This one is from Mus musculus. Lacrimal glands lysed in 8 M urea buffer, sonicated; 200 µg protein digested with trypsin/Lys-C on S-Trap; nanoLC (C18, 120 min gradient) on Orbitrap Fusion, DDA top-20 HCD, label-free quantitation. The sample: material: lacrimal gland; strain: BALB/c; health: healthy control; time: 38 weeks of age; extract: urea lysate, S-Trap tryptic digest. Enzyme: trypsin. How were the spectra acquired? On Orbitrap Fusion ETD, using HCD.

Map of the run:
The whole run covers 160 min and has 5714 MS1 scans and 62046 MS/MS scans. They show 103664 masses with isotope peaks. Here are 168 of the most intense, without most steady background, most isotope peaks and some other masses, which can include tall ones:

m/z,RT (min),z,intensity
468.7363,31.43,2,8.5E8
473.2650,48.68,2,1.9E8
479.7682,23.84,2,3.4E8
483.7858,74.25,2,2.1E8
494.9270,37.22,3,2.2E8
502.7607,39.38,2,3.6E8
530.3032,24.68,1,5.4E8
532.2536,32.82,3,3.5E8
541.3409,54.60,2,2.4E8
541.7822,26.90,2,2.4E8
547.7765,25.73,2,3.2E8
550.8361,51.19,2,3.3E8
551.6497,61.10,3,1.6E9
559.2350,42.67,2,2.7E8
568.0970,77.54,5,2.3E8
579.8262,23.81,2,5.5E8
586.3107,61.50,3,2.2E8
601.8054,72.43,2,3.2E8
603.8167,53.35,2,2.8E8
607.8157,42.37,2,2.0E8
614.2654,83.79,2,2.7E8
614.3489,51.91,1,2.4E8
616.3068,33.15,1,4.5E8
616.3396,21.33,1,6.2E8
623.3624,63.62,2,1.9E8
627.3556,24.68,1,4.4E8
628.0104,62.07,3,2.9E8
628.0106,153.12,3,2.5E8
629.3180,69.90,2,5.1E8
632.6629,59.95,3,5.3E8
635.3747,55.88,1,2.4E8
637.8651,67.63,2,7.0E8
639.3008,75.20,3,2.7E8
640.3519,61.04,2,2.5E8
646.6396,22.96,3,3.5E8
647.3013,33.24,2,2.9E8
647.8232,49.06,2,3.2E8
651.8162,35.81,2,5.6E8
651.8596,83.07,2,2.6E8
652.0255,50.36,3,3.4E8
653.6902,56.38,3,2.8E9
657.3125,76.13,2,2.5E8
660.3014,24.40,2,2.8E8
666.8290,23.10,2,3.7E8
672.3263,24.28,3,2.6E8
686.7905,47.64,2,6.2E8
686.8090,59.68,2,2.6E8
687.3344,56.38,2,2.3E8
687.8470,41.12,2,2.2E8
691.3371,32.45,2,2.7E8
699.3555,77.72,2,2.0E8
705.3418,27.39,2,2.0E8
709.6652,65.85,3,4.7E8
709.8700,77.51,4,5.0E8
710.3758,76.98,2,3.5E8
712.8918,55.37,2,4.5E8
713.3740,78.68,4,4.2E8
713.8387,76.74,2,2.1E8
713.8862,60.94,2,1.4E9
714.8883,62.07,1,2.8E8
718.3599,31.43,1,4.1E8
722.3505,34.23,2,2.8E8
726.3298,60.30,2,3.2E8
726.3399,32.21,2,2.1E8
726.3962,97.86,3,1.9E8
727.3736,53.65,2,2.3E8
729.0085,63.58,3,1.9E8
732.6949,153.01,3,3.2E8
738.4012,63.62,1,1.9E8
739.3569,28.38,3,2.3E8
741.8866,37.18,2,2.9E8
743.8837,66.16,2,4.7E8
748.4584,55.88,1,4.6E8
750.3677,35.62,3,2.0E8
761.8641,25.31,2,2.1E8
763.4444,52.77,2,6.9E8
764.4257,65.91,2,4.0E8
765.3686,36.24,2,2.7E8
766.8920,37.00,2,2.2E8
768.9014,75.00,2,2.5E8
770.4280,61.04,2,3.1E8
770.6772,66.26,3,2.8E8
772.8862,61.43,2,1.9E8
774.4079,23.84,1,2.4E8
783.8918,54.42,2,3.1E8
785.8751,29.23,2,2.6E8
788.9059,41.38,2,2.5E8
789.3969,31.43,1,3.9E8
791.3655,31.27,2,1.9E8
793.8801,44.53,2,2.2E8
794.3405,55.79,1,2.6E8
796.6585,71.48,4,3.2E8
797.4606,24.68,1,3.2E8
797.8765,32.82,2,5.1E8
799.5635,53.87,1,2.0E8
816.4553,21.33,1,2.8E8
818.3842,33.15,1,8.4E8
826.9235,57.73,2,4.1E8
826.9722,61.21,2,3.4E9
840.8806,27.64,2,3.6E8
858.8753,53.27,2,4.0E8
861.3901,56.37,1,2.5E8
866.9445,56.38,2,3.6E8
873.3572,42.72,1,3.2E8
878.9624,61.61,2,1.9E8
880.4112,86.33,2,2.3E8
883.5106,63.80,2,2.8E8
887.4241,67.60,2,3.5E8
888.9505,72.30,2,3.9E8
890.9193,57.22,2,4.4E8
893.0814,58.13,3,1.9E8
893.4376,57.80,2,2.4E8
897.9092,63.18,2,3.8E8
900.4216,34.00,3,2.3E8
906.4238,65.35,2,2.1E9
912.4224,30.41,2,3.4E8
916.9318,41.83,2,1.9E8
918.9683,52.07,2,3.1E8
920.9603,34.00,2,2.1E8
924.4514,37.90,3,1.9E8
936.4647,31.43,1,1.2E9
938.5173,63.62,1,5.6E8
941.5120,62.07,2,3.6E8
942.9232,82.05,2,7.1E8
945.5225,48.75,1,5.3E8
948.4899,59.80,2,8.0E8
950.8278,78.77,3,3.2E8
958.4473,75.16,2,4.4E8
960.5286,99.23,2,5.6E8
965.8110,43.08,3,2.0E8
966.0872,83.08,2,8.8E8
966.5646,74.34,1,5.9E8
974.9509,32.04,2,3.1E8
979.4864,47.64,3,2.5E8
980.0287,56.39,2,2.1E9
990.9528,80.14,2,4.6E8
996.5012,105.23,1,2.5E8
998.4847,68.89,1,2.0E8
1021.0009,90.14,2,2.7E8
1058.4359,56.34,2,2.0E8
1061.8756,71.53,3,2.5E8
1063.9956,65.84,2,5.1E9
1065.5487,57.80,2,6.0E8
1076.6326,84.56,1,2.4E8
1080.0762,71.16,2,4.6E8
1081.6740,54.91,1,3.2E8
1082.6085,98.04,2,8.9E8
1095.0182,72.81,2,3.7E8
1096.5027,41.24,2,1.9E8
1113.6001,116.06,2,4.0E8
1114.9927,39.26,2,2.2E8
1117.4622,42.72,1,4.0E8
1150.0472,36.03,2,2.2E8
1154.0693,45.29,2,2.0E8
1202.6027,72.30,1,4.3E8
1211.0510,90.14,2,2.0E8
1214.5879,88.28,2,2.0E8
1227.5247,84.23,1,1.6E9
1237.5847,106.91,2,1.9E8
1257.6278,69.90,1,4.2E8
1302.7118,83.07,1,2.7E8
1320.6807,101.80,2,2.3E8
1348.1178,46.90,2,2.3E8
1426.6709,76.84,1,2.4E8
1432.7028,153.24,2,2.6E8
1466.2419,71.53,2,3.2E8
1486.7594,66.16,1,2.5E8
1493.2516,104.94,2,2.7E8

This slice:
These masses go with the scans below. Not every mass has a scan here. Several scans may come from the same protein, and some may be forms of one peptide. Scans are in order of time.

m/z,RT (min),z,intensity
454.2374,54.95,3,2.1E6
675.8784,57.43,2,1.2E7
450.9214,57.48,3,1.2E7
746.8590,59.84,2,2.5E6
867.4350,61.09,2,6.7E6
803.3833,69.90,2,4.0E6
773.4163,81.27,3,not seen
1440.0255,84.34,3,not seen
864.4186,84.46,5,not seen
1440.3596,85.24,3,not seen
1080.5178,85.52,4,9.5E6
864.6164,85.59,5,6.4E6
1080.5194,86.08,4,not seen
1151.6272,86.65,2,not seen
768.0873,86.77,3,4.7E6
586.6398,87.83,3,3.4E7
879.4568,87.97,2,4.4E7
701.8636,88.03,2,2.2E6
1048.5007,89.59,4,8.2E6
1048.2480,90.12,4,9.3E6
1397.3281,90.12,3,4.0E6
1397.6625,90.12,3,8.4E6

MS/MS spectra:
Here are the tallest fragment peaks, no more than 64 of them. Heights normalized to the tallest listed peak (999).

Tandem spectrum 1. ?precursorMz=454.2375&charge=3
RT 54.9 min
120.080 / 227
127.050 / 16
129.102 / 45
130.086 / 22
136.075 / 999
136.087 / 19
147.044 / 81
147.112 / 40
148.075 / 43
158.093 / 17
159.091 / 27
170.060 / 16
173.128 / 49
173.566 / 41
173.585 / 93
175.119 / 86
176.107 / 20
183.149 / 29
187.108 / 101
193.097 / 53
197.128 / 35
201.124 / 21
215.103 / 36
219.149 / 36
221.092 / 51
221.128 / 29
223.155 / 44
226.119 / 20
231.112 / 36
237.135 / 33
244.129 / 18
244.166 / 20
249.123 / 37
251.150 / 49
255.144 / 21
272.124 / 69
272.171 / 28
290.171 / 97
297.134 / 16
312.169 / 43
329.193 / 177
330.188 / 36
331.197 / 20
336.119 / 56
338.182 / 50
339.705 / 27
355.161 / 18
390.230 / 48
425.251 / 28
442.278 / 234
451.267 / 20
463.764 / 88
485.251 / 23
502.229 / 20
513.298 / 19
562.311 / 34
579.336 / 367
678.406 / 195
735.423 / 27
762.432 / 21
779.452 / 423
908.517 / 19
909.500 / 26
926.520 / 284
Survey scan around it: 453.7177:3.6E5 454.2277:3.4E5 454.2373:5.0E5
Best hit: YGDVFTVHLGPR
How sure: 99%
Competing matches: none
Source protein: Cytochrome P450 (Cyp2b10, G3X8Q9) (or a close relative)
Peak identities:
  120.08 imm. F
  136.08 imm. Y
  158.09 y1-NH3
  173.13 internal TV-CO
  175.12 y1
  187.11 internal DV-CO
  193.10 a2
  201.12 internal TV
  215.10 internal DV
  221.09 b2
  221.13 internal FT-CO
  223.16 internal HL-CO
  231.11 internal FT-H2O
  237.14 internal VH
  249.12 internal FT
  251.15 internal HL
  255.14 y2-NH3
  272.12 internal GDV
  272.17 y2
  290.17 y5++
  312.17 y3-NH3
  329.19 y3
  336.12 b3
  338.18 internal TVH
  339.71 y6++
  390.23 y7++
  425.25 y4-NH3
  442.28 y4
  451.27 internal TVHL
  463.76 y8++
  485.25 internal FTVH
  513.30 y9++
  562.31 y5-NH3
  579.34 y5
  678.41 y6
  762.43 y7-NH3
  779.45 y7
  908.52 y8-H2O
  909.50 y8-NH3
  926.52 y8

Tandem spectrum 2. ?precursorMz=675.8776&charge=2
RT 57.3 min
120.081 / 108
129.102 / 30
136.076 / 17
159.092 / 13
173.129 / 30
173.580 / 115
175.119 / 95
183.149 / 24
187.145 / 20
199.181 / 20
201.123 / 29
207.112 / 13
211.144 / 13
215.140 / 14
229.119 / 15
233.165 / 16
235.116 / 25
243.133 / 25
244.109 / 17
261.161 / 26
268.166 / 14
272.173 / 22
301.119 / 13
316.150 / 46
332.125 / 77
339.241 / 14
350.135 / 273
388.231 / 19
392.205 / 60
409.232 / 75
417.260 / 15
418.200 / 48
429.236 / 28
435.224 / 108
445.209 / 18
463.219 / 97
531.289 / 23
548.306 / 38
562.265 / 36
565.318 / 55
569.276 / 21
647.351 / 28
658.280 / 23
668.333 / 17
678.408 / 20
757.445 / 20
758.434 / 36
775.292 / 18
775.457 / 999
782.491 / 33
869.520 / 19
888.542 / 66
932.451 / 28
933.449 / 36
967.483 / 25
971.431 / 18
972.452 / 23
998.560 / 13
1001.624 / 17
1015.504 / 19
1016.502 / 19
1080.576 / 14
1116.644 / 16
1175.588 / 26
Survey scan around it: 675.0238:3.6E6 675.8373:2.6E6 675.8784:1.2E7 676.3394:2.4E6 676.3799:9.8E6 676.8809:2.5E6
Best hit: FSDLIPIGVPHR
How sure: 99%
Competing matches: none
Source protein: Cytochrome P450 (Cyp2b10, G3X8Q9)
Peak identities:
  120.08 imm. F
  175.12 y1
  183.15 internal IP-CO
  201.12 internal DL-CO
  207.11 a2
  211.14 internal IP
  229.12 internal DL
  268.17 internal PIG
  316.15 internal SDL
  332.13 b3-H2O
  350.14 b3
  388.23 y7++
  392.21 y3-NH3
  409.23 y3
  429.24 internal SDLI
  435.22 a4
  445.21 b4-H2O
  463.22 b4
  565.32 y5
  678.41 y6
  758.43 y7-NH3
  775.46 y7
  888.54 y8
  1001.62 y9
  1116.64 y10

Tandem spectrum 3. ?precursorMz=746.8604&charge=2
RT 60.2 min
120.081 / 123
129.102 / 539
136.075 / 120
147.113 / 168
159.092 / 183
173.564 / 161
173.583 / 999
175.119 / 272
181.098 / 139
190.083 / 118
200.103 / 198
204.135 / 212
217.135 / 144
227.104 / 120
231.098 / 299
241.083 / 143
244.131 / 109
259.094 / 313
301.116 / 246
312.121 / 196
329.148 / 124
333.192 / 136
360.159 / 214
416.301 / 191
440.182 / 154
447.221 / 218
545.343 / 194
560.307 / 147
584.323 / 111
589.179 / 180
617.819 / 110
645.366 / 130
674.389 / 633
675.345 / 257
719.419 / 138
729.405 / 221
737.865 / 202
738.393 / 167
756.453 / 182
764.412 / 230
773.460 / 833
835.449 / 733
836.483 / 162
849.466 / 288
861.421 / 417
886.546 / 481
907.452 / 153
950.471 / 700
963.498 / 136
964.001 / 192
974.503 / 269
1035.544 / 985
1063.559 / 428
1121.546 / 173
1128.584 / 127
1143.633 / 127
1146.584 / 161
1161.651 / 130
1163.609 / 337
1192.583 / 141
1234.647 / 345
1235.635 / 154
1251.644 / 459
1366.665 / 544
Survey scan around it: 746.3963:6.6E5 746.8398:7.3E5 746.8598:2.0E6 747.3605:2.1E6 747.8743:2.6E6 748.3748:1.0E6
Best hit: EEAQC[Methylthio]LVEELRK
How sure: 99%
Competing matches: none
Source protein: Cytochrome P450 (Cyp2b10, G3X8Q9) (or a close relative)
Peak identities:
  129.10 y1-H2O
  147.11 y1
  231.10 a2
  241.08 b2-H2O
  259.09 b2
  312.12 b3-H2O
  329.15 internal EAQ
  416.30 y3
  440.18 b4-H2O
  545.34 y4
  589.18 b5-H2O
  617.82 y10++
  674.39 y5
  737.87 prec-H2O++
  773.46 y6
  886.55 y7
  1035.54 y8
  1146.58 y9-NH3
  1163.61 y9
  1234.65 y10

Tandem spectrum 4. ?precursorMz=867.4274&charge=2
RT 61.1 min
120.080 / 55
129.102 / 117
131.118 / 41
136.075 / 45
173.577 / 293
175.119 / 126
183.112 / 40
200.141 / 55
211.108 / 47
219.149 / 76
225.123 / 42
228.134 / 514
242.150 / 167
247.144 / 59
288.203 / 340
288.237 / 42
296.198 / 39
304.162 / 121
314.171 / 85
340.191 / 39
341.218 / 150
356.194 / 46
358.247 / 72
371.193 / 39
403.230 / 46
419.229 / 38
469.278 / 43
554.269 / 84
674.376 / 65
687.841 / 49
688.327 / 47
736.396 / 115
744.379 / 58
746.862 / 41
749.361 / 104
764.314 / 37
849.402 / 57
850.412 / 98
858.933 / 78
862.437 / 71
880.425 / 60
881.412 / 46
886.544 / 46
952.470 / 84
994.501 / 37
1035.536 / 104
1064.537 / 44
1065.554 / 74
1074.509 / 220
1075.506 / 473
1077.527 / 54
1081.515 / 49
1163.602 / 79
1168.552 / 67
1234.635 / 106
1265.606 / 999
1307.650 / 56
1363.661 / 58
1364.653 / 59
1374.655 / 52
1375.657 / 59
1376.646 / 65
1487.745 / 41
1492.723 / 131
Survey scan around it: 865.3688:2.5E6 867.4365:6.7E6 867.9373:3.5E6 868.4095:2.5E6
Compared with scan 3, this peptide measures about 241.13 Da heavier. Recurring here: that scan's y5, y7, y8, y9 and y10.
Best hit: IQEEAQC[Methylthio]LVEELRK
How sure: 90%
Competing matches: none
Source protein: Cytochrome P450 (Cyp2b10, G3X8Q9)
Peak identities:
  129.10 y1-H2O
  225.12 b2-NH3
  242.15 b2
  371.19 b3
  674.38 y5
  746.86 y12++
  858.93 prec-NH3++
  886.54 y7
  1035.54 y8
  1163.60 y9
  1234.64 y10
  1363.66 y11
  1364.65 y11 13C
  1492.72 y12
Looks chimeric with: LNIQPSETDYAVDIR/2 at m/z 867.44, with y1 175.12, b2 228.13, y2 288.20, b3 341.22, y3 403.23, b4 469.28, y6 736.40, y8 952.47, y9 1081.52, y10 1168.55, y11 1265.61

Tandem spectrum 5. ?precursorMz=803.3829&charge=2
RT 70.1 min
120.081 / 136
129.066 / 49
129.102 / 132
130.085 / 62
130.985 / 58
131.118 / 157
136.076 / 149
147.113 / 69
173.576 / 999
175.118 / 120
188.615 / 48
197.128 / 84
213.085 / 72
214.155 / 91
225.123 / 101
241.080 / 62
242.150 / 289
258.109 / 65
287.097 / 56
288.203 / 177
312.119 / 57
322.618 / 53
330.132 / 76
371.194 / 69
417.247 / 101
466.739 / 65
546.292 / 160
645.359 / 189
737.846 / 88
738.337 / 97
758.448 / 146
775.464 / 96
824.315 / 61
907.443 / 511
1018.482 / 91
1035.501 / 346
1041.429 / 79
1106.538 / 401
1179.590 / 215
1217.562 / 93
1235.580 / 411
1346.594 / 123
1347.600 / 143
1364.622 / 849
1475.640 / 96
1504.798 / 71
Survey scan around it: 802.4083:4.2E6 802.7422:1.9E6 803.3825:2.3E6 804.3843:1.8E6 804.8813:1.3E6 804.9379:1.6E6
Against scan 4, this peptide measures about 128.09 Da lighter. Shared peaks include scan 4's b2 and b3. Moved by the same mass: scan 4's y5 to 546.29 (y4 here), y7 to 758.45 (y6 here), y8 to 907.44 (y7 here), y9 to 1035.50 (y8 here), y10 to 1106.54 (y9 here).
Best hit: IQEEAQC[Methylthio]LVEELR
How sure: 99%
Competing matches: none
Source protein: Cytochrome P450 (Cyp2b10, G3X8Q9)
Peak identities:
  175.12 y1
  214.16 a2
  225.12 b2-NH3
  242.15 b2
  258.11 internal QE
  288.20 y2
  312.12 internal EEA-H2O
  330.13 internal EEA
  371.19 b3
  417.25 y3
  546.29 y4
  645.36 y5
  737.85 y12-H2O++
  738.34 y12-NH3++
  758.45 y6
  907.44 y7
  1018.48 y8-NH3
  1035.50 y8
  1106.54 y9
  1217.56 y10-H2O
  1235.58 y10
  1347.60 y11-NH3
  1364.62 y11

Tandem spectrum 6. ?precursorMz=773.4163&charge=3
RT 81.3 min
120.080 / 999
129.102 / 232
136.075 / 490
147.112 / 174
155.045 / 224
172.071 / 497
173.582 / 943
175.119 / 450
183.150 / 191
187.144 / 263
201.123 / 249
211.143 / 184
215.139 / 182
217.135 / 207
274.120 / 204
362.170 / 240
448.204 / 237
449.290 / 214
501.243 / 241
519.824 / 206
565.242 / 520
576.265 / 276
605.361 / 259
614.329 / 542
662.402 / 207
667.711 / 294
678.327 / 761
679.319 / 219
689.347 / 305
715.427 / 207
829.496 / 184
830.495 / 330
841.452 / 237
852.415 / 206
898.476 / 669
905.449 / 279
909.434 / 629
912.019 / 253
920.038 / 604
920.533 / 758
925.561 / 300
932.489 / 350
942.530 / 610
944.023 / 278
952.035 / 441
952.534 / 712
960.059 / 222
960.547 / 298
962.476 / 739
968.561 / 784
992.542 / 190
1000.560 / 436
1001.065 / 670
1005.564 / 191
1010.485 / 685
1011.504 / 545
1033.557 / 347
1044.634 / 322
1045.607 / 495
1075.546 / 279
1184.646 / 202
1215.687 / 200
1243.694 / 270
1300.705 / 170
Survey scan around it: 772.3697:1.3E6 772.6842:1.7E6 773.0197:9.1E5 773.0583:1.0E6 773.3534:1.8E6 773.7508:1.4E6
Best hit: GNFPPGPRPLPLLGNLLQM[Oxidation]DR
How sure: 99%
Competing matches: none
Source protein: Cytochrome P450 (Cyp2b10, G3X8Q9)
Peak identities:
  120.08 imm. F
  155.05 b2-NH3
  172.07 b2
  175.12 y1
  274.12 y4-H2O++
  501.24 y4-CH4SO
  565.24 y4
  614.33 y5-CH4SO
  678.33 y5
  841.45 y7-CH4SO
  898.48 y8-CH4SO
  905.45 y7
  920.04 y17-CH4SO++
  920.53 y17-CH4SO++ 13C
  952.04 y17++
  952.53 y17++ 13C
  962.48 y8
  968.56 y18-CH4SO++
  1000.56 y18++
  1001.07 y18++ 13C
  1005.56 a10
  1033.56 b10
  1075.55 y9
  1243.69 b12

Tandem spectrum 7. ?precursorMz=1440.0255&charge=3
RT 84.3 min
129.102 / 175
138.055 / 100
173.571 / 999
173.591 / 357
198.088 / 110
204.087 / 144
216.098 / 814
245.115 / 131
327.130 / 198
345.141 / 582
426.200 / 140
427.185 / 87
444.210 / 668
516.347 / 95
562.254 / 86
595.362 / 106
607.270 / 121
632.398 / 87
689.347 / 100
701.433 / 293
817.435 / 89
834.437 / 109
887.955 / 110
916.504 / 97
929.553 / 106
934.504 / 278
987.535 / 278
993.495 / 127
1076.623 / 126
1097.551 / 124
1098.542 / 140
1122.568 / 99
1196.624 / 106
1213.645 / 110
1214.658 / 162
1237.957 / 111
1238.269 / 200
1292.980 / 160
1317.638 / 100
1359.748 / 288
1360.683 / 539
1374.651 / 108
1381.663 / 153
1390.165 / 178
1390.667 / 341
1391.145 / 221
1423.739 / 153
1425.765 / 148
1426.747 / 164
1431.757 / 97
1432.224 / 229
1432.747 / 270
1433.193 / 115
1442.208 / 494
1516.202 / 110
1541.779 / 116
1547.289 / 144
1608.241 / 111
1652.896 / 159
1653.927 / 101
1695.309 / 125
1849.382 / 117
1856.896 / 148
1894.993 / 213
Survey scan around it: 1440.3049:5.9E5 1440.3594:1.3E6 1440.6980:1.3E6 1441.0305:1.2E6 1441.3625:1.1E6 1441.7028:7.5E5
Best hit: NTEVYPILSSALHDPQYFEQPDSFNPDHFLDANGALKK
How sure: 90%
Competing matches: none
Source protein: Cytochrome P450 (Cyp2b10, G3X8Q9)
Peak identities:
  129.10 y1-H2O
  198.09 b2-H2O
  216.10 b2
  327.13 b3-H2O
  345.14 b3
  426.20 b4-H2O
  427.19 b4-NH3
  444.21 b4
  516.35 y5
  607.27 b5
  701.43 y7
  929.55 y9
  993.50 y18++
  1076.62 y10
  1196.62 y11-NH3
  1213.65 y11
  1214.66 y11 13C
  1390.17 b24++
  1390.67 b24++ 13C
  1425.77 b13

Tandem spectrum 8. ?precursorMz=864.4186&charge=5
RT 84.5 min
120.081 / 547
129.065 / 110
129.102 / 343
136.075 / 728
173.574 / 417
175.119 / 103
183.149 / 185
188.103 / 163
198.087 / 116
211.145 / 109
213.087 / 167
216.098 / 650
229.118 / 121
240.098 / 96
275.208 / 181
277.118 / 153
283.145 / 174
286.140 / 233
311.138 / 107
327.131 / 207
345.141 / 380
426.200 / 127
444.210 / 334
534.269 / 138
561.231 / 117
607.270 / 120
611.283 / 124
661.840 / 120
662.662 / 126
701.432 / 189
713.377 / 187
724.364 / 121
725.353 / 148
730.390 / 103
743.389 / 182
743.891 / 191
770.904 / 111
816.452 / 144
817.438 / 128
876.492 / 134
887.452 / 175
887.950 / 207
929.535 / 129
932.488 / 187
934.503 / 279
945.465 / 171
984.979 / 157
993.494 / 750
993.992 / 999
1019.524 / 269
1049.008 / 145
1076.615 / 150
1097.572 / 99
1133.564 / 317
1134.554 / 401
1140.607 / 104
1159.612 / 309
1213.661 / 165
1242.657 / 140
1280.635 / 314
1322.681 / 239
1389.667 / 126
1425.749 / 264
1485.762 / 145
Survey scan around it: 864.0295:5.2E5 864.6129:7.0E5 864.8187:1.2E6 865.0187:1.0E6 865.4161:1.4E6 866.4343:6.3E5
The same neutral mass as scan 7, at another charge and at about the same time. The peaks in common include scan 7's b4, b5, b13, y7, y9, y10, y11 and y18++.
Best hit: NTEVYPILSSALHDPQYFEQPDSFNPDHFLDANGALKK
How sure: 90%
Competing matches: none
Source protein: Cytochrome P450 (Cyp2b10, G3X8Q9)
Peak identities:
  120.08 imm. F
  129.07 internal GA
  129.10 y1-H2O
  136.08 imm. Y
  183.15 internal PI-CO
  188.10 a2
  198.09 b2-H2O
  211.15 internal PI
  213.09 internal DP
  216.10 b2
  229.12 internal EV
  275.21 y2
  277.12 internal FE
  283.15 internal YF-CO
  311.14 internal YF
  327.13 b3-H2O
  345.14 b3
  426.20 b4-H2O
  444.21 b4
  561.23 internal PDSFN
  607.27 b5
  662.66 y18+++
  701.43 y7
  713.38 b13++
  816.45 y8
  887.45 y16++
  887.95 y16++ 13C
  929.54 y9
  984.98 y18-NH3++
  993.49 y18++
  993.99 y18++ 13C
  1049.01 y19-NH3++
  1076.62 y10
  1213.66 y11
  1389.67 y24++
  1425.75 b13

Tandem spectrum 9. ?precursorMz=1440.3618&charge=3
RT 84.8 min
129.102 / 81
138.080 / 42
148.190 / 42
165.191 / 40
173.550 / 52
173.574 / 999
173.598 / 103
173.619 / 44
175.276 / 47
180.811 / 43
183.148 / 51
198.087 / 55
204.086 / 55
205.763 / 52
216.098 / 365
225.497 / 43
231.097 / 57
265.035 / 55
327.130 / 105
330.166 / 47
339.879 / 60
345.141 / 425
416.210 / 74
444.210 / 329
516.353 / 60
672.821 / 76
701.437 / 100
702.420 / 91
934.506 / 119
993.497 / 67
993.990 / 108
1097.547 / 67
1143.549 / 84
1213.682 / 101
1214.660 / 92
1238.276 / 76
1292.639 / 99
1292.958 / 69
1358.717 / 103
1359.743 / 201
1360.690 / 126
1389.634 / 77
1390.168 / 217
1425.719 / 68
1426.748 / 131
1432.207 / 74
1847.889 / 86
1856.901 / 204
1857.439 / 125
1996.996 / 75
Compared with scan 8, this peptide measures about 1.01 Da heavier. Shared peaks include that scan's b2, b3, b4 and b13. Shifted by that mass, divided by the ion's charge: scan 8's y11 to 1214.66, y18++ to 993.99.
Best hit: NTEVYPILSSALHDPQYFEQPDSFNPDHFLDAN[Deamidated]GALKK
How sure: 90%
Competing matches: none
Source protein: Cytochrome P450 (Cyp2b10, G3X8Q9)
Peak identities:
  129.10 y1-H2O
  198.09 b2-H2O
  216.10 b2
  327.13 b3-H2O
  330.17 internal TEV
  345.14 b3
  444.21 b4
  516.35 y5
  702.42 y7
  993.99 y18++
  1214.66 y11
  1390.17 b24++
  1425.72 b13
  1426.75 y13
  1847.89 y33-H2O++
  1856.90 y33++

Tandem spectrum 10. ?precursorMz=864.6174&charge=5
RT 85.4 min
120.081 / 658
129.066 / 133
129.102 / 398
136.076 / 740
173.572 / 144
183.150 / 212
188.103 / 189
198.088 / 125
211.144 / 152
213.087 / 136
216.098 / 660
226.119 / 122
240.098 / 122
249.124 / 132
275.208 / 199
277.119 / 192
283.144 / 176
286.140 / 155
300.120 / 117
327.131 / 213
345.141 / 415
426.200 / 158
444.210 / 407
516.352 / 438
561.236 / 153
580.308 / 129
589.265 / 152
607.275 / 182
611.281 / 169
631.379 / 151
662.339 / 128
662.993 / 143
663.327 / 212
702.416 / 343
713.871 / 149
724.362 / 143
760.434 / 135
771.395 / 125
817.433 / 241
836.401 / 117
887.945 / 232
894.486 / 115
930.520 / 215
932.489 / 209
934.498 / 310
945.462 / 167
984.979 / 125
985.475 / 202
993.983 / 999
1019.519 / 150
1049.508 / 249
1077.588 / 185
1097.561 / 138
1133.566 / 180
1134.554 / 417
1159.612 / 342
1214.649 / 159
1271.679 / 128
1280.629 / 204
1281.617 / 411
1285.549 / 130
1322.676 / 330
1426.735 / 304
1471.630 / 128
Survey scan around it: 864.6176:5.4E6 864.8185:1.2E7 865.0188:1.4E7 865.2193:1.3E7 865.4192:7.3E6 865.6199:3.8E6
Same neutral mass as scan 9, in a different charge state. Shared peaks include scan 9's b2, b3, b4, y5, y7, y11, y13 and y18++.
Best hit: NTEVYPILSSALHDPQYFEQPDSFNPDHFLDAN[Deamidated]GALKK
How sure: 90%
Competing matches: none
Source protein: Cytochrome P450 (Cyp2b10, G3X8Q9)
Peak identities:
  120.08 imm. F
  129.07 internal GA
  129.10 y1-H2O
  136.08 imm. Y
  183.15 internal PI-CO
  188.10 a2
  198.09 b2-H2O
  211.14 internal PI
  213.09 internal DP
  216.10 b2
  226.12 internal PQ
  249.12 internal FE-CO
  275.21 y2
  277.12 internal FE
  300.12 internal PDS
  327.13 b3-H2O
  345.14 b3
  426.20 b4-H2O
  444.21 b4
  516.35 y5
  589.27 b5-H2O
  607.28 b5
  631.38 y6
  662.99 y18+++
  663.33 y18+++ 13C
  702.42 y7
  713.87 y13++
  887.95 y16++
  930.52 y9
  945.46 y17++
  984.98 y18-H2O++
  985.48 y18-NH3++
  993.98 y18++
  1049.51 y19-NH3++
  1077.59 y10
  1214.65 y11
  1426.74 y13

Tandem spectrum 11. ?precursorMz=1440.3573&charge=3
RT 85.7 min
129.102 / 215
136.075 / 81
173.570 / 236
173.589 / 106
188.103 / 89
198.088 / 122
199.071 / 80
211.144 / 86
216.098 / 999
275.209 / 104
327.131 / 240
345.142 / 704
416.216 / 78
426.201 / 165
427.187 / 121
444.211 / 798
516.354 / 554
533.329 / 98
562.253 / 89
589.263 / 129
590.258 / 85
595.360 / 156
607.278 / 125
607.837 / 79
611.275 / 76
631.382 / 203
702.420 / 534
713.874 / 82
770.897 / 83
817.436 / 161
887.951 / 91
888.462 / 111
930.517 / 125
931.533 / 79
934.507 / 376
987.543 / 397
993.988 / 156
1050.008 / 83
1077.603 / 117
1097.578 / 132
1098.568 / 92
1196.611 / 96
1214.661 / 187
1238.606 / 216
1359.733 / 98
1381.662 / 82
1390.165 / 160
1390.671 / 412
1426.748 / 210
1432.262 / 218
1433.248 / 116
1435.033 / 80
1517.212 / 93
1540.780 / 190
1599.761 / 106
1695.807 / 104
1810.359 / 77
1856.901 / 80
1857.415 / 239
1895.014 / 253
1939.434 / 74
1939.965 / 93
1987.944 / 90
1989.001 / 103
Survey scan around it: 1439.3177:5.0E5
Same neutral mass as scan 10, in a different charge state and at about the same time. Shared peaks include that scan's y7, y9, y10, y11, y13, y13++, y16++ and y18++.
Best hit: NTEVYPILSSALHDPQYFEQPDSFNPDHFLDAN[Deamidated]GALKK
How sure: 90%
Competing matches: none
Source protein: Cytochrome P450 (Cyp2b10, G3X8Q9)
Peak identities:
  129.10 y1-H2O
  136.08 imm. Y
  188.10 a2
  198.09 b2-H2O
  199.07 b2-NH3
  211.14 internal PI
  216.10 b2
  275.21 y2
  327.13 b3-H2O
  345.14 b3
  416.22 a4
  426.20 b4-H2O
  427.19 b4-NH3
  444.21 b4
  516.35 y5
  589.26 b5-H2O
  590.26 b5-NH3
  607.28 b5
  607.84 y11++
  631.38 y6
  702.42 y7
  713.87 y13++
  770.90 b14++
  817.44 y8
  887.95 y16++
  930.52 y9
  993.99 y18++
  1077.60 y10
  1214.66 y11
  1381.66 b24-NH3++
  1390.17 b24++
  1390.67 b24++ 13C
  1426.75 y13
  1540.78 b14
  1599.76 y28-NH3++
  1856.90 y33++
  1857.42 y33++ 13C
  1987.94 y35++

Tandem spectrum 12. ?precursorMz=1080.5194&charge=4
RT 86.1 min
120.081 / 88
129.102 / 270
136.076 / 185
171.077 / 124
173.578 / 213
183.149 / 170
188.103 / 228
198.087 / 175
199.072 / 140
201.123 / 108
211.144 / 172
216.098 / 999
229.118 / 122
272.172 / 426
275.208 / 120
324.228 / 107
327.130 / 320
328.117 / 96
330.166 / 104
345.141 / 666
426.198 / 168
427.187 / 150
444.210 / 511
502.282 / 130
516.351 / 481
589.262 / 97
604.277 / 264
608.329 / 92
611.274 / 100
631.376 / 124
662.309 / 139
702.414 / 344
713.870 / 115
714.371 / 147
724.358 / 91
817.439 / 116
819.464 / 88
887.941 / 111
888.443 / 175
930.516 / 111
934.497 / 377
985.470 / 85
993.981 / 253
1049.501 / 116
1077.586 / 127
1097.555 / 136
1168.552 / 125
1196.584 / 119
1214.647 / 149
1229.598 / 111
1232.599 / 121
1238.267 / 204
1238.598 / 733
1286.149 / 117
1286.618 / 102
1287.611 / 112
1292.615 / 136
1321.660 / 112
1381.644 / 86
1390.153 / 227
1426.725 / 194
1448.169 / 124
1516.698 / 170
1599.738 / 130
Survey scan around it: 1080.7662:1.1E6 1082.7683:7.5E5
The same neutral mass as scan 11, in a different charge state and at about the same time. The peaks in common include that scan's y8, y9, y10, y11, y13, y13++, y16++ and y18++.
Best hit: NTEVYPILSSALHDPQYFEQPDSFNPDHFLDAN[Deamidated]GALKK
How sure: 90%
Competing matches: none
Source protein: Cytochrome P450 (Cyp2b10, G3X8Q9)
Peak identities:
  120.08 imm. F
  129.10 y1-H2O
  136.08 imm. Y
  183.15 internal PI-CO
  188.10 a2
  198.09 b2-H2O
  199.07 b2-NH3
  201.12 internal LS
  211.14 internal PI
  216.10 b2
  229.12 internal EV
  275.21 y2
  324.23 internal PIL
  327.13 b3-H2O
  328.12 b3-NH3
  330.17 internal TEV
  345.14 b3
  426.20 b4-H2O
  427.19 b4-NH3
  444.21 b4
  516.35 y5
  589.26 b5-H2O
  631.38 y6
  702.41 y7
  713.87 y13++
  714.37 y13++ 13C
  817.44 y8
  887.94 y16++
  888.44 y16++ 13C
  930.52 y9
  985.47 y18-NH3++
  993.98 y18++
  1049.50 y19-NH3++
  1077.59 y10
  1214.65 y11
  1238.27 y33+++
  1238.60 y33+++ 13C
  1292.62 y34+++
  1381.64 b24-NH3++
  1390.15 b24++
  1426.73 y13
  1599.74 y28-NH3++

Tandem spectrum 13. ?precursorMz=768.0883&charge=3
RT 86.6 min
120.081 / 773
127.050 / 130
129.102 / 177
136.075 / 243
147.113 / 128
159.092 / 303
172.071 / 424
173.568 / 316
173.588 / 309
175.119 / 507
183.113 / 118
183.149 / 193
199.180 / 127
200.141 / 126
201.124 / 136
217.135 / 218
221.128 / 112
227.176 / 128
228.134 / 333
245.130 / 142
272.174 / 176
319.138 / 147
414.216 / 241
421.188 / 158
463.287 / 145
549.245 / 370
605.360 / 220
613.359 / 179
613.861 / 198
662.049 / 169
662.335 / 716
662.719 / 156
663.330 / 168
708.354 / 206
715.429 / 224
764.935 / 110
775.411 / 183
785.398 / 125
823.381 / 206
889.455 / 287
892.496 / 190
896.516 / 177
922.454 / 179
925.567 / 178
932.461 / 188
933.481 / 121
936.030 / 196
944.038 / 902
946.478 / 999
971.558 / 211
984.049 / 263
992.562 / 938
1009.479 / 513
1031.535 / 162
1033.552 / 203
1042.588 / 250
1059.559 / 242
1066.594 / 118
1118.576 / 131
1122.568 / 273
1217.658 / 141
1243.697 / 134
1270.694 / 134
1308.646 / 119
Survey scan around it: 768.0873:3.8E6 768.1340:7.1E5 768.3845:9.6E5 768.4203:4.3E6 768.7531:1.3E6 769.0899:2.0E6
Compared with scan 6, this peptide measures about 15.98 Da lighter. Recurring here: scan 6's b2, b10, b12 and y1. Moved by the same mass: scan 6's y4 to 549.25, y5 to 662.34, y7 to 889.46, y8 to 946.48, y9 to 1059.56.
Best hit: GNFPPGPRPLPLLGNLLQMDR
How sure: 99%
Competing matches: none
Source protein: Cytochrome P450 (Cyp2b10, G3X8Q9)
Peak identities:
  120.08 imm. F
  172.07 b2
  175.12 y1
  199.18 internal LL-CO
  200.14 internal NL-CO
  217.14 internal FP-CO
  227.18 internal LL
  228.13 internal NL
  245.13 internal FP
  319.14 b3
  421.19 y3
  549.25 y4
  662.34 y5
  775.41 y6
  889.46 y7
  944.04 y17++
  946.48 y8
  984.05 y18-NH3++
  992.56 y18++
  1033.55 b10
  1059.56 y9
  1243.70 b12

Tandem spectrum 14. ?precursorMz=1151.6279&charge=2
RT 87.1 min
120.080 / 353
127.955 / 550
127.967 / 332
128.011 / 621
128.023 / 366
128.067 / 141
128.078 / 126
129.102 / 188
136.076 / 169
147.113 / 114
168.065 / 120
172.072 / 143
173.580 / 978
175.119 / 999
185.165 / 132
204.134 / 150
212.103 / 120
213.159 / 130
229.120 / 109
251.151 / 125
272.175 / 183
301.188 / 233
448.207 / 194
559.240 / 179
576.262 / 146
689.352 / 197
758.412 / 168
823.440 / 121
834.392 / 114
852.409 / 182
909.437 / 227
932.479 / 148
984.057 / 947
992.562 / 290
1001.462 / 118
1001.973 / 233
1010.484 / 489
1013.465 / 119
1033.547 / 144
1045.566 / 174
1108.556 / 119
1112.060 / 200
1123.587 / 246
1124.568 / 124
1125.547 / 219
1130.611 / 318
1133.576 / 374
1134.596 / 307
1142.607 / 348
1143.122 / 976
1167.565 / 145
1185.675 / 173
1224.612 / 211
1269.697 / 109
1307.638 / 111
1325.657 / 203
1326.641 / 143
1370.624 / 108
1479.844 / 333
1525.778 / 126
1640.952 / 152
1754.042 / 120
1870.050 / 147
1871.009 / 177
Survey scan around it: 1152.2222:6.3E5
The same neutral mass as scan 13, in a different charge state and at about the same time. Shared peaks include scan 13's b2, b10, y1 and y18++.
Best hit: GNFPPGPRPLPLLGNLLQMDR
How sure: 90%
Competing matches: none
Source protein: Cytochrome P450 (Cyp2b10, G3X8Q9)
Peak identities:
  120.08 imm. F
  172.07 b2
  175.12 y1
  984.06 y18-NH3++
  992.56 y18++
  1033.55 b10
  1130.61 b11
  1143.12 prec-NH3++
  1269.70 y11
  1479.84 y13
  1870.05 y17-NH3

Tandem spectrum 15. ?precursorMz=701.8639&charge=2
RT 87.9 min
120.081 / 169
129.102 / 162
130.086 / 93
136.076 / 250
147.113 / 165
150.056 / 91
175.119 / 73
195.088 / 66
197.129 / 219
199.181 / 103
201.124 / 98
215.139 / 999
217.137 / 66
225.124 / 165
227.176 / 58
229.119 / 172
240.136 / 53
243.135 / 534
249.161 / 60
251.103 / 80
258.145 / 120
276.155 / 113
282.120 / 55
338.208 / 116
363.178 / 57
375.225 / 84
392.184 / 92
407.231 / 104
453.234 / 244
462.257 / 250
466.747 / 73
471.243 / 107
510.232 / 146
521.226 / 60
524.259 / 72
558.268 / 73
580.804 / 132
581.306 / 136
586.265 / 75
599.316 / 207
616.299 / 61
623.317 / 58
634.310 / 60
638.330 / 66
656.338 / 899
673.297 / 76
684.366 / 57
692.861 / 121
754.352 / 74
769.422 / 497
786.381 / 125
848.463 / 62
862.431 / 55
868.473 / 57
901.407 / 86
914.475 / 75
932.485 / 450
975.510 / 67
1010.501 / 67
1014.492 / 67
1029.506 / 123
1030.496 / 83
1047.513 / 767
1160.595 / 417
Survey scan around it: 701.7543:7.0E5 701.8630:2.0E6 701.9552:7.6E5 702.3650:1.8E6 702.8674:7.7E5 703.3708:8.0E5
Best hit: ELLDYIGHSVEK
How sure: 85%
Competing matches: EILDYIGHSVEK (prob. 15%)
Mass alone cannot separate the I and L versions.
Source protein: Cytochrome P450 (Cyp2b10, G3X8Q9)
Peak identities, taking the likeliest candidate:
  129.10 y1-H2O
  130.09 y1-NH3
  136.08 imm. Y
  147.11 y1
  195.09 internal GH
  199.18 internal LL-CO
  201.12 internal LD-CO
  215.14 a2
  225.12 b2-H2O
  227.18 internal LL
  229.12 internal LD
  243.14 b2
  258.15 y2-H2O
  276.16 y2
  282.12 internal GHS
  338.21 b3-H2O
  375.23 y3
  392.18 internal LDY
  453.23 b4-H2O
  462.26 y4
  466.75 y8++
  471.24 b4
  524.26 y9++
  580.80 y10++
  581.31 y5-H2O
  599.32 y5
  616.30 b5-H2O
  634.31 b5
  638.33 y6-H2O
  656.34 y6
  692.86 prec-H2O++
  769.42 y7
  914.48 y8-H2O
  932.49 y8
  1010.50 b9-H2O
  1029.51 y9-H2O
  1030.50 y9-NH3
  1047.51 y9
  1160.60 y10

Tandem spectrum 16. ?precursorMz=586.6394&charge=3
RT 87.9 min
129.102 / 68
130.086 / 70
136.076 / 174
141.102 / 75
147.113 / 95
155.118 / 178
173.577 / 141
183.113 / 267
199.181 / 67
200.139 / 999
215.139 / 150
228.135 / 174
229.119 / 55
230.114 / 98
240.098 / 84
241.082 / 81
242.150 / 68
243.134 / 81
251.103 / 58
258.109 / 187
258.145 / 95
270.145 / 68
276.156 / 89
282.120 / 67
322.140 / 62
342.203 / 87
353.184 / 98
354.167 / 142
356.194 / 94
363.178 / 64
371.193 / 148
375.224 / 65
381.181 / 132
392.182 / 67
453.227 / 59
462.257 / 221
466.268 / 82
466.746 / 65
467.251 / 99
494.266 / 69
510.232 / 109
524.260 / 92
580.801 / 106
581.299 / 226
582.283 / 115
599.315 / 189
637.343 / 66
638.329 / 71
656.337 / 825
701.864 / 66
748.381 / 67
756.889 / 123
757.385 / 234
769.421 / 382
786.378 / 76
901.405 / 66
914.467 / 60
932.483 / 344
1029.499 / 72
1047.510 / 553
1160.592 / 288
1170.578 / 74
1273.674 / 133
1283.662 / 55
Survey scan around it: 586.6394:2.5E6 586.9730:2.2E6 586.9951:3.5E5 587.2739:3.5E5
Against scan 15, this peptide measures about 355.18 Da heavier. Shared peaks include scan 15's y6, y7, y8, y8++, y9, y9++, y10 and y10++.
Best hit: NLQELLDYIGHSVEK
How sure: 80%
Competing matches: NLQEILDYIGHSVEK (prob. 20%)
Mass alone cannot separate the I and L versions.
Source protein: Cytochrome P450 (Cyp2b10, G3X8Q9)
Peak identities, taking the likeliest candidate:
  129.10 y1-H2O
  130.09 y1-NH3
  136.08 imm. Y
  147.11 y1
  200.14 a2
  215.14 internal EL-CO
  228.14 b2
  229.12 internal LD
  230.11 internal QE-CO
  240.10 internal QE-H2O
  242.15 internal LQ
  243.13 internal EL
  258.11 internal QE
  258.15 y2-H2O
  276.16 y2
  282.12 internal GHS
  342.20 internal LLD
  353.18 internal LQE-H2O
  356.19 b3
  371.19 internal LQE
  375.22 y3
  392.18 internal LDY
  462.26 y4
  466.75 y8++
  524.26 y9++
  580.80 y10++
  581.30 b5-NH3
  582.28 y5-NH3
  599.32 y5
  637.34 y11++
  638.33 y6-H2O
  656.34 y6
  701.86 y12++
  756.89 y13-H2O++
  757.39 y13-NH3++
  769.42 y7
  914.47 y8-H2O
  932.48 y8
  1029.50 y9-H2O
  1047.51 y9
  1160.59 y10
  1273.67 y11

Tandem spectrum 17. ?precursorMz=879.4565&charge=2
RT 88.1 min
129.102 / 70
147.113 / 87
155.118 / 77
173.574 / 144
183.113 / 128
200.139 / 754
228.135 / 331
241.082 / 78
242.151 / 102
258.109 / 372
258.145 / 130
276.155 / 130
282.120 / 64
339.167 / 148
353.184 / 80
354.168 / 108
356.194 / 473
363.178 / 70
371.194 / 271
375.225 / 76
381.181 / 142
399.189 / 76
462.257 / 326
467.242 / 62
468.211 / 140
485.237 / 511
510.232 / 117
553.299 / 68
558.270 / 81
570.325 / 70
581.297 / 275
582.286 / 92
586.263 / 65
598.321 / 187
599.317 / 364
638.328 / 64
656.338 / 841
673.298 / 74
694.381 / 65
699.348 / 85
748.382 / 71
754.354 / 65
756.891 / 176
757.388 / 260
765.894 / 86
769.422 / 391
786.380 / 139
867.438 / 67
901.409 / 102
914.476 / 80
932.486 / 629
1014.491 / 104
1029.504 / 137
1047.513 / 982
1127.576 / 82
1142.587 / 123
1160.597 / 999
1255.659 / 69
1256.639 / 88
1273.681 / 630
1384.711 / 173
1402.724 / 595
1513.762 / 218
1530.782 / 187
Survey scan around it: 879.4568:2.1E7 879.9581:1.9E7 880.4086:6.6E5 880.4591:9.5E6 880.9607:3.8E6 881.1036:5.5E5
Compared with scan 15, the neutral mass is about 355.19 Da heavier. Recurring here: scan 15's y3, y4, y5, y6, y7, y8, y9 and y10. Shifted by that mass: scan 15's b2 to 598.32 (b5 here).
Best hit: NLQELLDYIGHSVEK
How sure: 80%
Competing matches: NLQEILDYIGHSVEK (prob. 20%)
Mass alone cannot separate the I and L versions.
Source protein: Cytochrome P450 (Cyp2b10, G3X8Q9)
Peak identities, taking the likeliest candidate:
  129.10 y1-H2O
  147.11 y1
  200.14 a2
  228.14 b2
  242.15 internal LQ
  258.11 internal QE
  258.15 y2-H2O
  276.16 y2
  282.12 internal GHS
  339.17 b3-NH3
  353.18 internal LQE-H2O
  356.19 b3
  371.19 internal LQE
  375.23 y3
  462.26 y4
  468.21 b4-NH3
  485.24 b4
  570.33 a5
  581.30 b5-NH3
  582.29 y5-NH3
  598.32 b5
  599.32 y5
  638.33 y6-H2O
  656.34 y6
  694.38 b6-NH3
  756.89 y13-H2O++
  757.39 y13-NH3++
  765.89 y13++
  769.42 y7
  914.48 y8-H2O
  932.49 y8
  1029.50 y9-H2O
  1047.51 y9
  1160.60 y10
  1273.68 y11
  1384.71 y12-H2O
  1402.72 y12
  1513.76 y13-NH3
  1530.78 y13

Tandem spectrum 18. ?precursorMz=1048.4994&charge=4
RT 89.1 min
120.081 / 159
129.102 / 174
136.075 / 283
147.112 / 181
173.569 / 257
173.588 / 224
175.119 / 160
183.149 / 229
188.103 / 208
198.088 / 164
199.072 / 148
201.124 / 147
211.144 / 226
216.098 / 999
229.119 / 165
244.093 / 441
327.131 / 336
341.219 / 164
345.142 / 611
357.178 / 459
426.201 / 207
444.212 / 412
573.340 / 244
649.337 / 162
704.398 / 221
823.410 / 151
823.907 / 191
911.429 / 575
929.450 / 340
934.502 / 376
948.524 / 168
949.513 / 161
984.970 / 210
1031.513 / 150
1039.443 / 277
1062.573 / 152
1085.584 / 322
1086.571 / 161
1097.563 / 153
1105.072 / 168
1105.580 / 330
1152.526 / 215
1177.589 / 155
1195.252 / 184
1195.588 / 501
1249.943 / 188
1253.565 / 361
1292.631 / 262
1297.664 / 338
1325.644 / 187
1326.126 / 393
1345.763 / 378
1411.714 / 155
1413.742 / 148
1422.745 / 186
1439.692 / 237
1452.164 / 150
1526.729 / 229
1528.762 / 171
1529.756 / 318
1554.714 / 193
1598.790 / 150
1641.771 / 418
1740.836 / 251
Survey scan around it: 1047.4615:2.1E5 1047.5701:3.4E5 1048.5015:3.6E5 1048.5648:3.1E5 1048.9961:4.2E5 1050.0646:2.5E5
Best hit: NTEVYPILSSALHDPQYFEQPDSFNPDHFLDANGALK via the M+1 peak
How sure: 85%
Competing matches: none
Source protein: Cytochrome P450 (Cyp2b10, G3X8Q9)
Peak identities:
  120.08 imm. F
  129.10 y1-H2O
  136.08 imm. Y
  147.11 y1
  188.10 a2
  198.09 b2-H2O
  199.07 b2-NH3
  216.10 b2
  327.13 b3-H2O
  345.14 b3
  426.20 b4-H2O
  444.21 b4
  573.34 y6
  649.34 y12++
  823.41 y15++
  823.91 y15++ 13C
  929.45 y17++
  948.52 y9
  984.97 y18-NH3++
  1085.58 y10
  1195.25 y32+++
  1195.59 y32+++ 13C
  1297.66 y12
  1325.64 y35+++
  1411.71 y13

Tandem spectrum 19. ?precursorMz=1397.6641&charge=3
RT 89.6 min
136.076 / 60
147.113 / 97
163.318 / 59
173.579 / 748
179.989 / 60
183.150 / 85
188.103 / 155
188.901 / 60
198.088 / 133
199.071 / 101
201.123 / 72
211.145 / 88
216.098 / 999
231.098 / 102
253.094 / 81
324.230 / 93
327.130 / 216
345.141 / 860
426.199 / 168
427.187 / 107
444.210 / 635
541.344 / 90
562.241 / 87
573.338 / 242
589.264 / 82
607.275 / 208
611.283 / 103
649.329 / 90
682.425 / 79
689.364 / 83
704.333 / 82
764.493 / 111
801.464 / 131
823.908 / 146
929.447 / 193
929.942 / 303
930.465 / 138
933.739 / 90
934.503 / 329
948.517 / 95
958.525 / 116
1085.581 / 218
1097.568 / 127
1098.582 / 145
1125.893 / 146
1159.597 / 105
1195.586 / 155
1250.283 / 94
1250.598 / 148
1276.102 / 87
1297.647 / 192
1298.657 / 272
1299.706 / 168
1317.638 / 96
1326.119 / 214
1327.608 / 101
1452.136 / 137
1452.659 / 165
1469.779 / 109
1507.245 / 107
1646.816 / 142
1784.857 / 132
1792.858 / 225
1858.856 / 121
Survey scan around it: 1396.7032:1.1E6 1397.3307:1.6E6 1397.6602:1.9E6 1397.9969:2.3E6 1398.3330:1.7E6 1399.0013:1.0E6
Against scan 12, the neutral mass is about 128.08 Da lighter. Recurring here: that scan's b2, b3 and b4. Shifted by that mass, divided by the ion's charge: scan 12's y16++ to 823.91 (y15++ here), y18++ to 929.94 (y17++ here).
Best hit: NTEVYPILSSALHDPQYFEQPDSFN[Deamidated]PDHFLDANGALK
How sure: 80%
Competing matches: none
Source protein: Cytochrome P450 (Cyp2b10, G3X8Q9), if the peptide is right
Peak identities:
  136.08 imm. Y
  147.11 y1
  183.15 internal PI-CO
  188.10 a2
  198.09 b2-H2O
  199.07 b2-NH3
  201.12 internal LS
  211.15 internal PI
  216.10 b2
  231.10 internal TE
  253.09 internal HD
  324.23 internal PIL
  327.13 b3-H2O
  345.14 b3
  426.20 b4-H2O
  427.19 b4-NH3
  444.21 b4
  573.34 y6
  589.26 b5-H2O
  607.28 b5
  649.33 y12++
  704.33 b6
  823.91 y15++
  929.94 y17++
  948.52 y9
  1085.58 y10
  1297.65 y12
  1298.66 y12 13C
  1326.12 y23++
  1452.14 y25++
  1792.86 y32++
  1858.86 y17

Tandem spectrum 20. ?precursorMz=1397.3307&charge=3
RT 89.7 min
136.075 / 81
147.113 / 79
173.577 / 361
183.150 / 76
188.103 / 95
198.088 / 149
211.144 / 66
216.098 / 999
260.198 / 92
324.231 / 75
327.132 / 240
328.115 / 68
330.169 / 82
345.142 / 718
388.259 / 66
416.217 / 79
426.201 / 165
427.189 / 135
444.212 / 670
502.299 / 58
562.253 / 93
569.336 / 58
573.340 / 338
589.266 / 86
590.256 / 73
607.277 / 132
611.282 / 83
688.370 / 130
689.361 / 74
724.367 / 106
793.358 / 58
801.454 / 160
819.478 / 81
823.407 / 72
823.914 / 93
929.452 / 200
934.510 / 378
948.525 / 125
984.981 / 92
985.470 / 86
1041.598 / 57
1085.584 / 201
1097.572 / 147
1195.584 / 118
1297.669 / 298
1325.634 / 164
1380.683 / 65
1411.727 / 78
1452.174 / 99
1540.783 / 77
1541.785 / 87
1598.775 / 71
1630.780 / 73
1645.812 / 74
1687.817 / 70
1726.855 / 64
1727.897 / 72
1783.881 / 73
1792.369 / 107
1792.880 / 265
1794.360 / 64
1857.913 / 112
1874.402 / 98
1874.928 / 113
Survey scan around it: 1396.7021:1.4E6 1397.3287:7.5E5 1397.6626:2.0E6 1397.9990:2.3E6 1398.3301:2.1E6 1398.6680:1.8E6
Compared with scan 7, this peptide measures about 128.08 Da lighter. Recurring here: that scan's b2, b3, b4 and b5. Moved by the same mass: scan 7's y5 to 388.26 (y4 here), y7 to 573.34 (y6 here), y9 to 801.45 (y8 here), y10 to 948.53 (y9 here), y11 to 1085.58 (y10 here).
Best hit: NTEVYPILSSALHDPQYFEQPDSFNPDHFLDANGALK
How sure: 99%
Competing matches: none
Source protein: Cytochrome P450 (Cyp2b10, G3X8Q9)
Peak identities:
  136.08 imm. Y
  147.11 y1
  183.15 internal PI-CO
  188.10 a2
  198.09 b2-H2O
  211.14 internal PI
  216.10 b2
  260.20 y2
  324.23 internal PIL
  327.13 b3-H2O
  328.12 b3-NH3
  330.17 internal TEV
  345.14 b3
  388.26 y4
  416.22 a4
  426.20 b4-H2O
  427.19 b4-NH3
  444.21 b4
  502.30 y5
  569.34 internal PILSSA
  573.34 y6
  589.27 b5-H2O
  590.26 b5-NH3
  607.28 b5
  688.37 y7
  793.36 internal PQYFEQ
  801.45 y8
  823.41 y15++
  823.91 y15++ 13C
  929.45 y17++
  948.53 y9
  984.98 y18-NH3++
  1085.58 y10
  1297.67 y12
  1325.63 y23++
  1411.73 y13
  1540.78 b14
  1541.79 b14 13C
  1630.78 y29++
  1645.81 y15
  1783.88 y32-NH3++
  1792.37 y32++
  1792.88 y32++ 13C
  1857.91 y17

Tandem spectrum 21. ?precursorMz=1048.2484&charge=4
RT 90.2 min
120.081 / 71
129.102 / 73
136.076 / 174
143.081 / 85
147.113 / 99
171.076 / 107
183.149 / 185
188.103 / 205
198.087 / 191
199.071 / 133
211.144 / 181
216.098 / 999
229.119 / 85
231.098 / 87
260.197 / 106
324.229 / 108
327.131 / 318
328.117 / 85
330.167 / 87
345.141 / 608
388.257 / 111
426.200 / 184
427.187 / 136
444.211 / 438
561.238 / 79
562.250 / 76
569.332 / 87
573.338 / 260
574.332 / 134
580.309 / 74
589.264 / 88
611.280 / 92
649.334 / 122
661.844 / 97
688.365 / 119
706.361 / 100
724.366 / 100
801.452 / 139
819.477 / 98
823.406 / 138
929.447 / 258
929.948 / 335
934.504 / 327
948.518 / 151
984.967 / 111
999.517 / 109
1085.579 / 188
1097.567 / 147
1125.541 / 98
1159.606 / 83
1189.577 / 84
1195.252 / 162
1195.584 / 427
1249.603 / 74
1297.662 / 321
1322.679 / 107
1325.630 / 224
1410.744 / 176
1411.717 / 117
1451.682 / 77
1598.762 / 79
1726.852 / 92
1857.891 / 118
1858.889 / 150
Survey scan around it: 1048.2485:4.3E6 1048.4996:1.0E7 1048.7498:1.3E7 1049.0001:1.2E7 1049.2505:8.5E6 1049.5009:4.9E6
The same neutral mass as scan 20, at another charge. The peaks in common include scan 20's y9, y10, y12, y13, y15++, y17, y17++ and y23++.
Best hit: NTEVYPILSSALHDPQYFEQPDSFNPDHFLDANGALK
How sure: 99%
Competing matches: none
Source protein: Cytochrome P450 (Cyp2b10, G3X8Q9)
Peak identities:
  120.08 imm. F
  129.10 y1-H2O
  136.08 imm. Y
  147.11 y1
  183.15 internal PI-CO
  188.10 a2
  198.09 b2-H2O
  199.07 b2-NH3
  211.14 internal PI
  216.10 b2
  229.12 internal EV
  231.10 internal TE
  260.20 y2
  324.23 internal PIL
  327.13 b3-H2O
  328.12 b3-NH3
  330.17 internal TEV
  345.14 b3
  388.26 y4
  426.20 b4-H2O
  427.19 b4-NH3
  444.21 b4
  569.33 internal PILSSA
  573.34 y6
  589.26 b5-H2O
  649.33 y12++
  688.37 y7
  706.36 y13++
  801.45 y8
  823.41 y15++
  929.45 y17++
  929.95 y17++ 13C
  948.52 y9
  984.97 y18-NH3++
  999.52 b9-H2O
  1085.58 y10
  1195.25 y32+++
  1195.58 y32+++ 13C
  1249.60 y33+++
  1297.66 y12
  1325.63 y23++
  1411.72 y13
  1857.89 y17
  1858.89 y17 13C

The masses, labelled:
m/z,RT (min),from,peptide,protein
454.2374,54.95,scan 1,YGDVFTVHLGPR,Cyp2b10 (or a close relative)
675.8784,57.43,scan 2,FSDLIPIGVPHR,Cyp2b10
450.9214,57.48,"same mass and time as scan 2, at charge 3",FSDLIPIGVPHR,Cyp2b10
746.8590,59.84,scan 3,EEAQC[Methylthio]LVEELRK,Cyp2b10 (or a close relative)
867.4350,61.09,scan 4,IQEEAQC[Methylthio]LVEELRK,Cyp2b10
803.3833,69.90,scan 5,IQEEAQC[Methylthio]LVEELR,Cyp2b10
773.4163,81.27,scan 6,GNFPPGPRPLPLLGNLLQM[Oxidation]DR,Cyp2b10
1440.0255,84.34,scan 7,NTEVYPILSSALHDPQYFEQPDSFNPDHFLDANGALKK,Cyp2b10
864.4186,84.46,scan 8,NTEVYPILSSALHDPQYFEQPDSFNPDHFLDANGALKK,Cyp2b10
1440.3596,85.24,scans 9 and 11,NTEVYPILSSALHDPQYFEQPDSFNPDHFLDAN[Deamidated]GALKK,Cyp2b10
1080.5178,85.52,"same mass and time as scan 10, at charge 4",NTEVYPILSSALHDPQYFEQPDSFNPDHFLDAN[Deamidated]GALKK,Cyp2b10
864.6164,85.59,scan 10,NTEVYPILSSALHDPQYFEQPDSFNPDHFLDAN[Deamidated]GALKK,Cyp2b10
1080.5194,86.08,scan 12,NTEVYPILSSALHDPQYFEQPDSFNPDHFLDAN[Deamidated]GALKK,Cyp2b10
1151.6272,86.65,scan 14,GNFPPGPRPLPLLGNLLQMDR,Cyp2b10
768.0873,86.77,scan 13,GNFPPGPRPLPLLGNLLQMDR,Cyp2b10
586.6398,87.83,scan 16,NLQELLDYIGHSVEK (I or L uncertain),Cyp2b10
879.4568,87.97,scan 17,NLQELLDYIGHSVEK (I or L uncertain),Cyp2b10
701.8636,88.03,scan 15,ELLDYIGHSVEK,Cyp2b10
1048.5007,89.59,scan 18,NTEVYPILSSALHDPQYFEQPDSFNPDHFLDANGALK via the M+1 peak,Cyp2b10
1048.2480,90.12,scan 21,NTEVYPILSSALHDPQYFEQPDSFNPDHFLDANGALK,Cyp2b10
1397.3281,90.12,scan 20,NTEVYPILSSALHDPQYFEQPDSFNPDHFLDANGALK,Cyp2b10
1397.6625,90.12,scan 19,NTEVYPILSSALHDPQYFEQPDSFN[Deamidated]PDHFLDANGALK (uncertain),"Cyp2b10, if the peptide is right"

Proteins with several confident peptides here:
- Scans 1, 2, 3, 4, 5, 6, 7, 8, 9, 10, 11, 12, 13, 14, 15, 16, 17, 18, 20 and 21: 10 peptides of Cytochrome P450 (Cyp2b10, G3X8Q9). These scans cover residues 28-48, 62-73, 146-159, 237-251, 359-370 and 385-422 of its 500 residues. 2 of the peptides could also come from a close relative. Scan 19 may belong here too.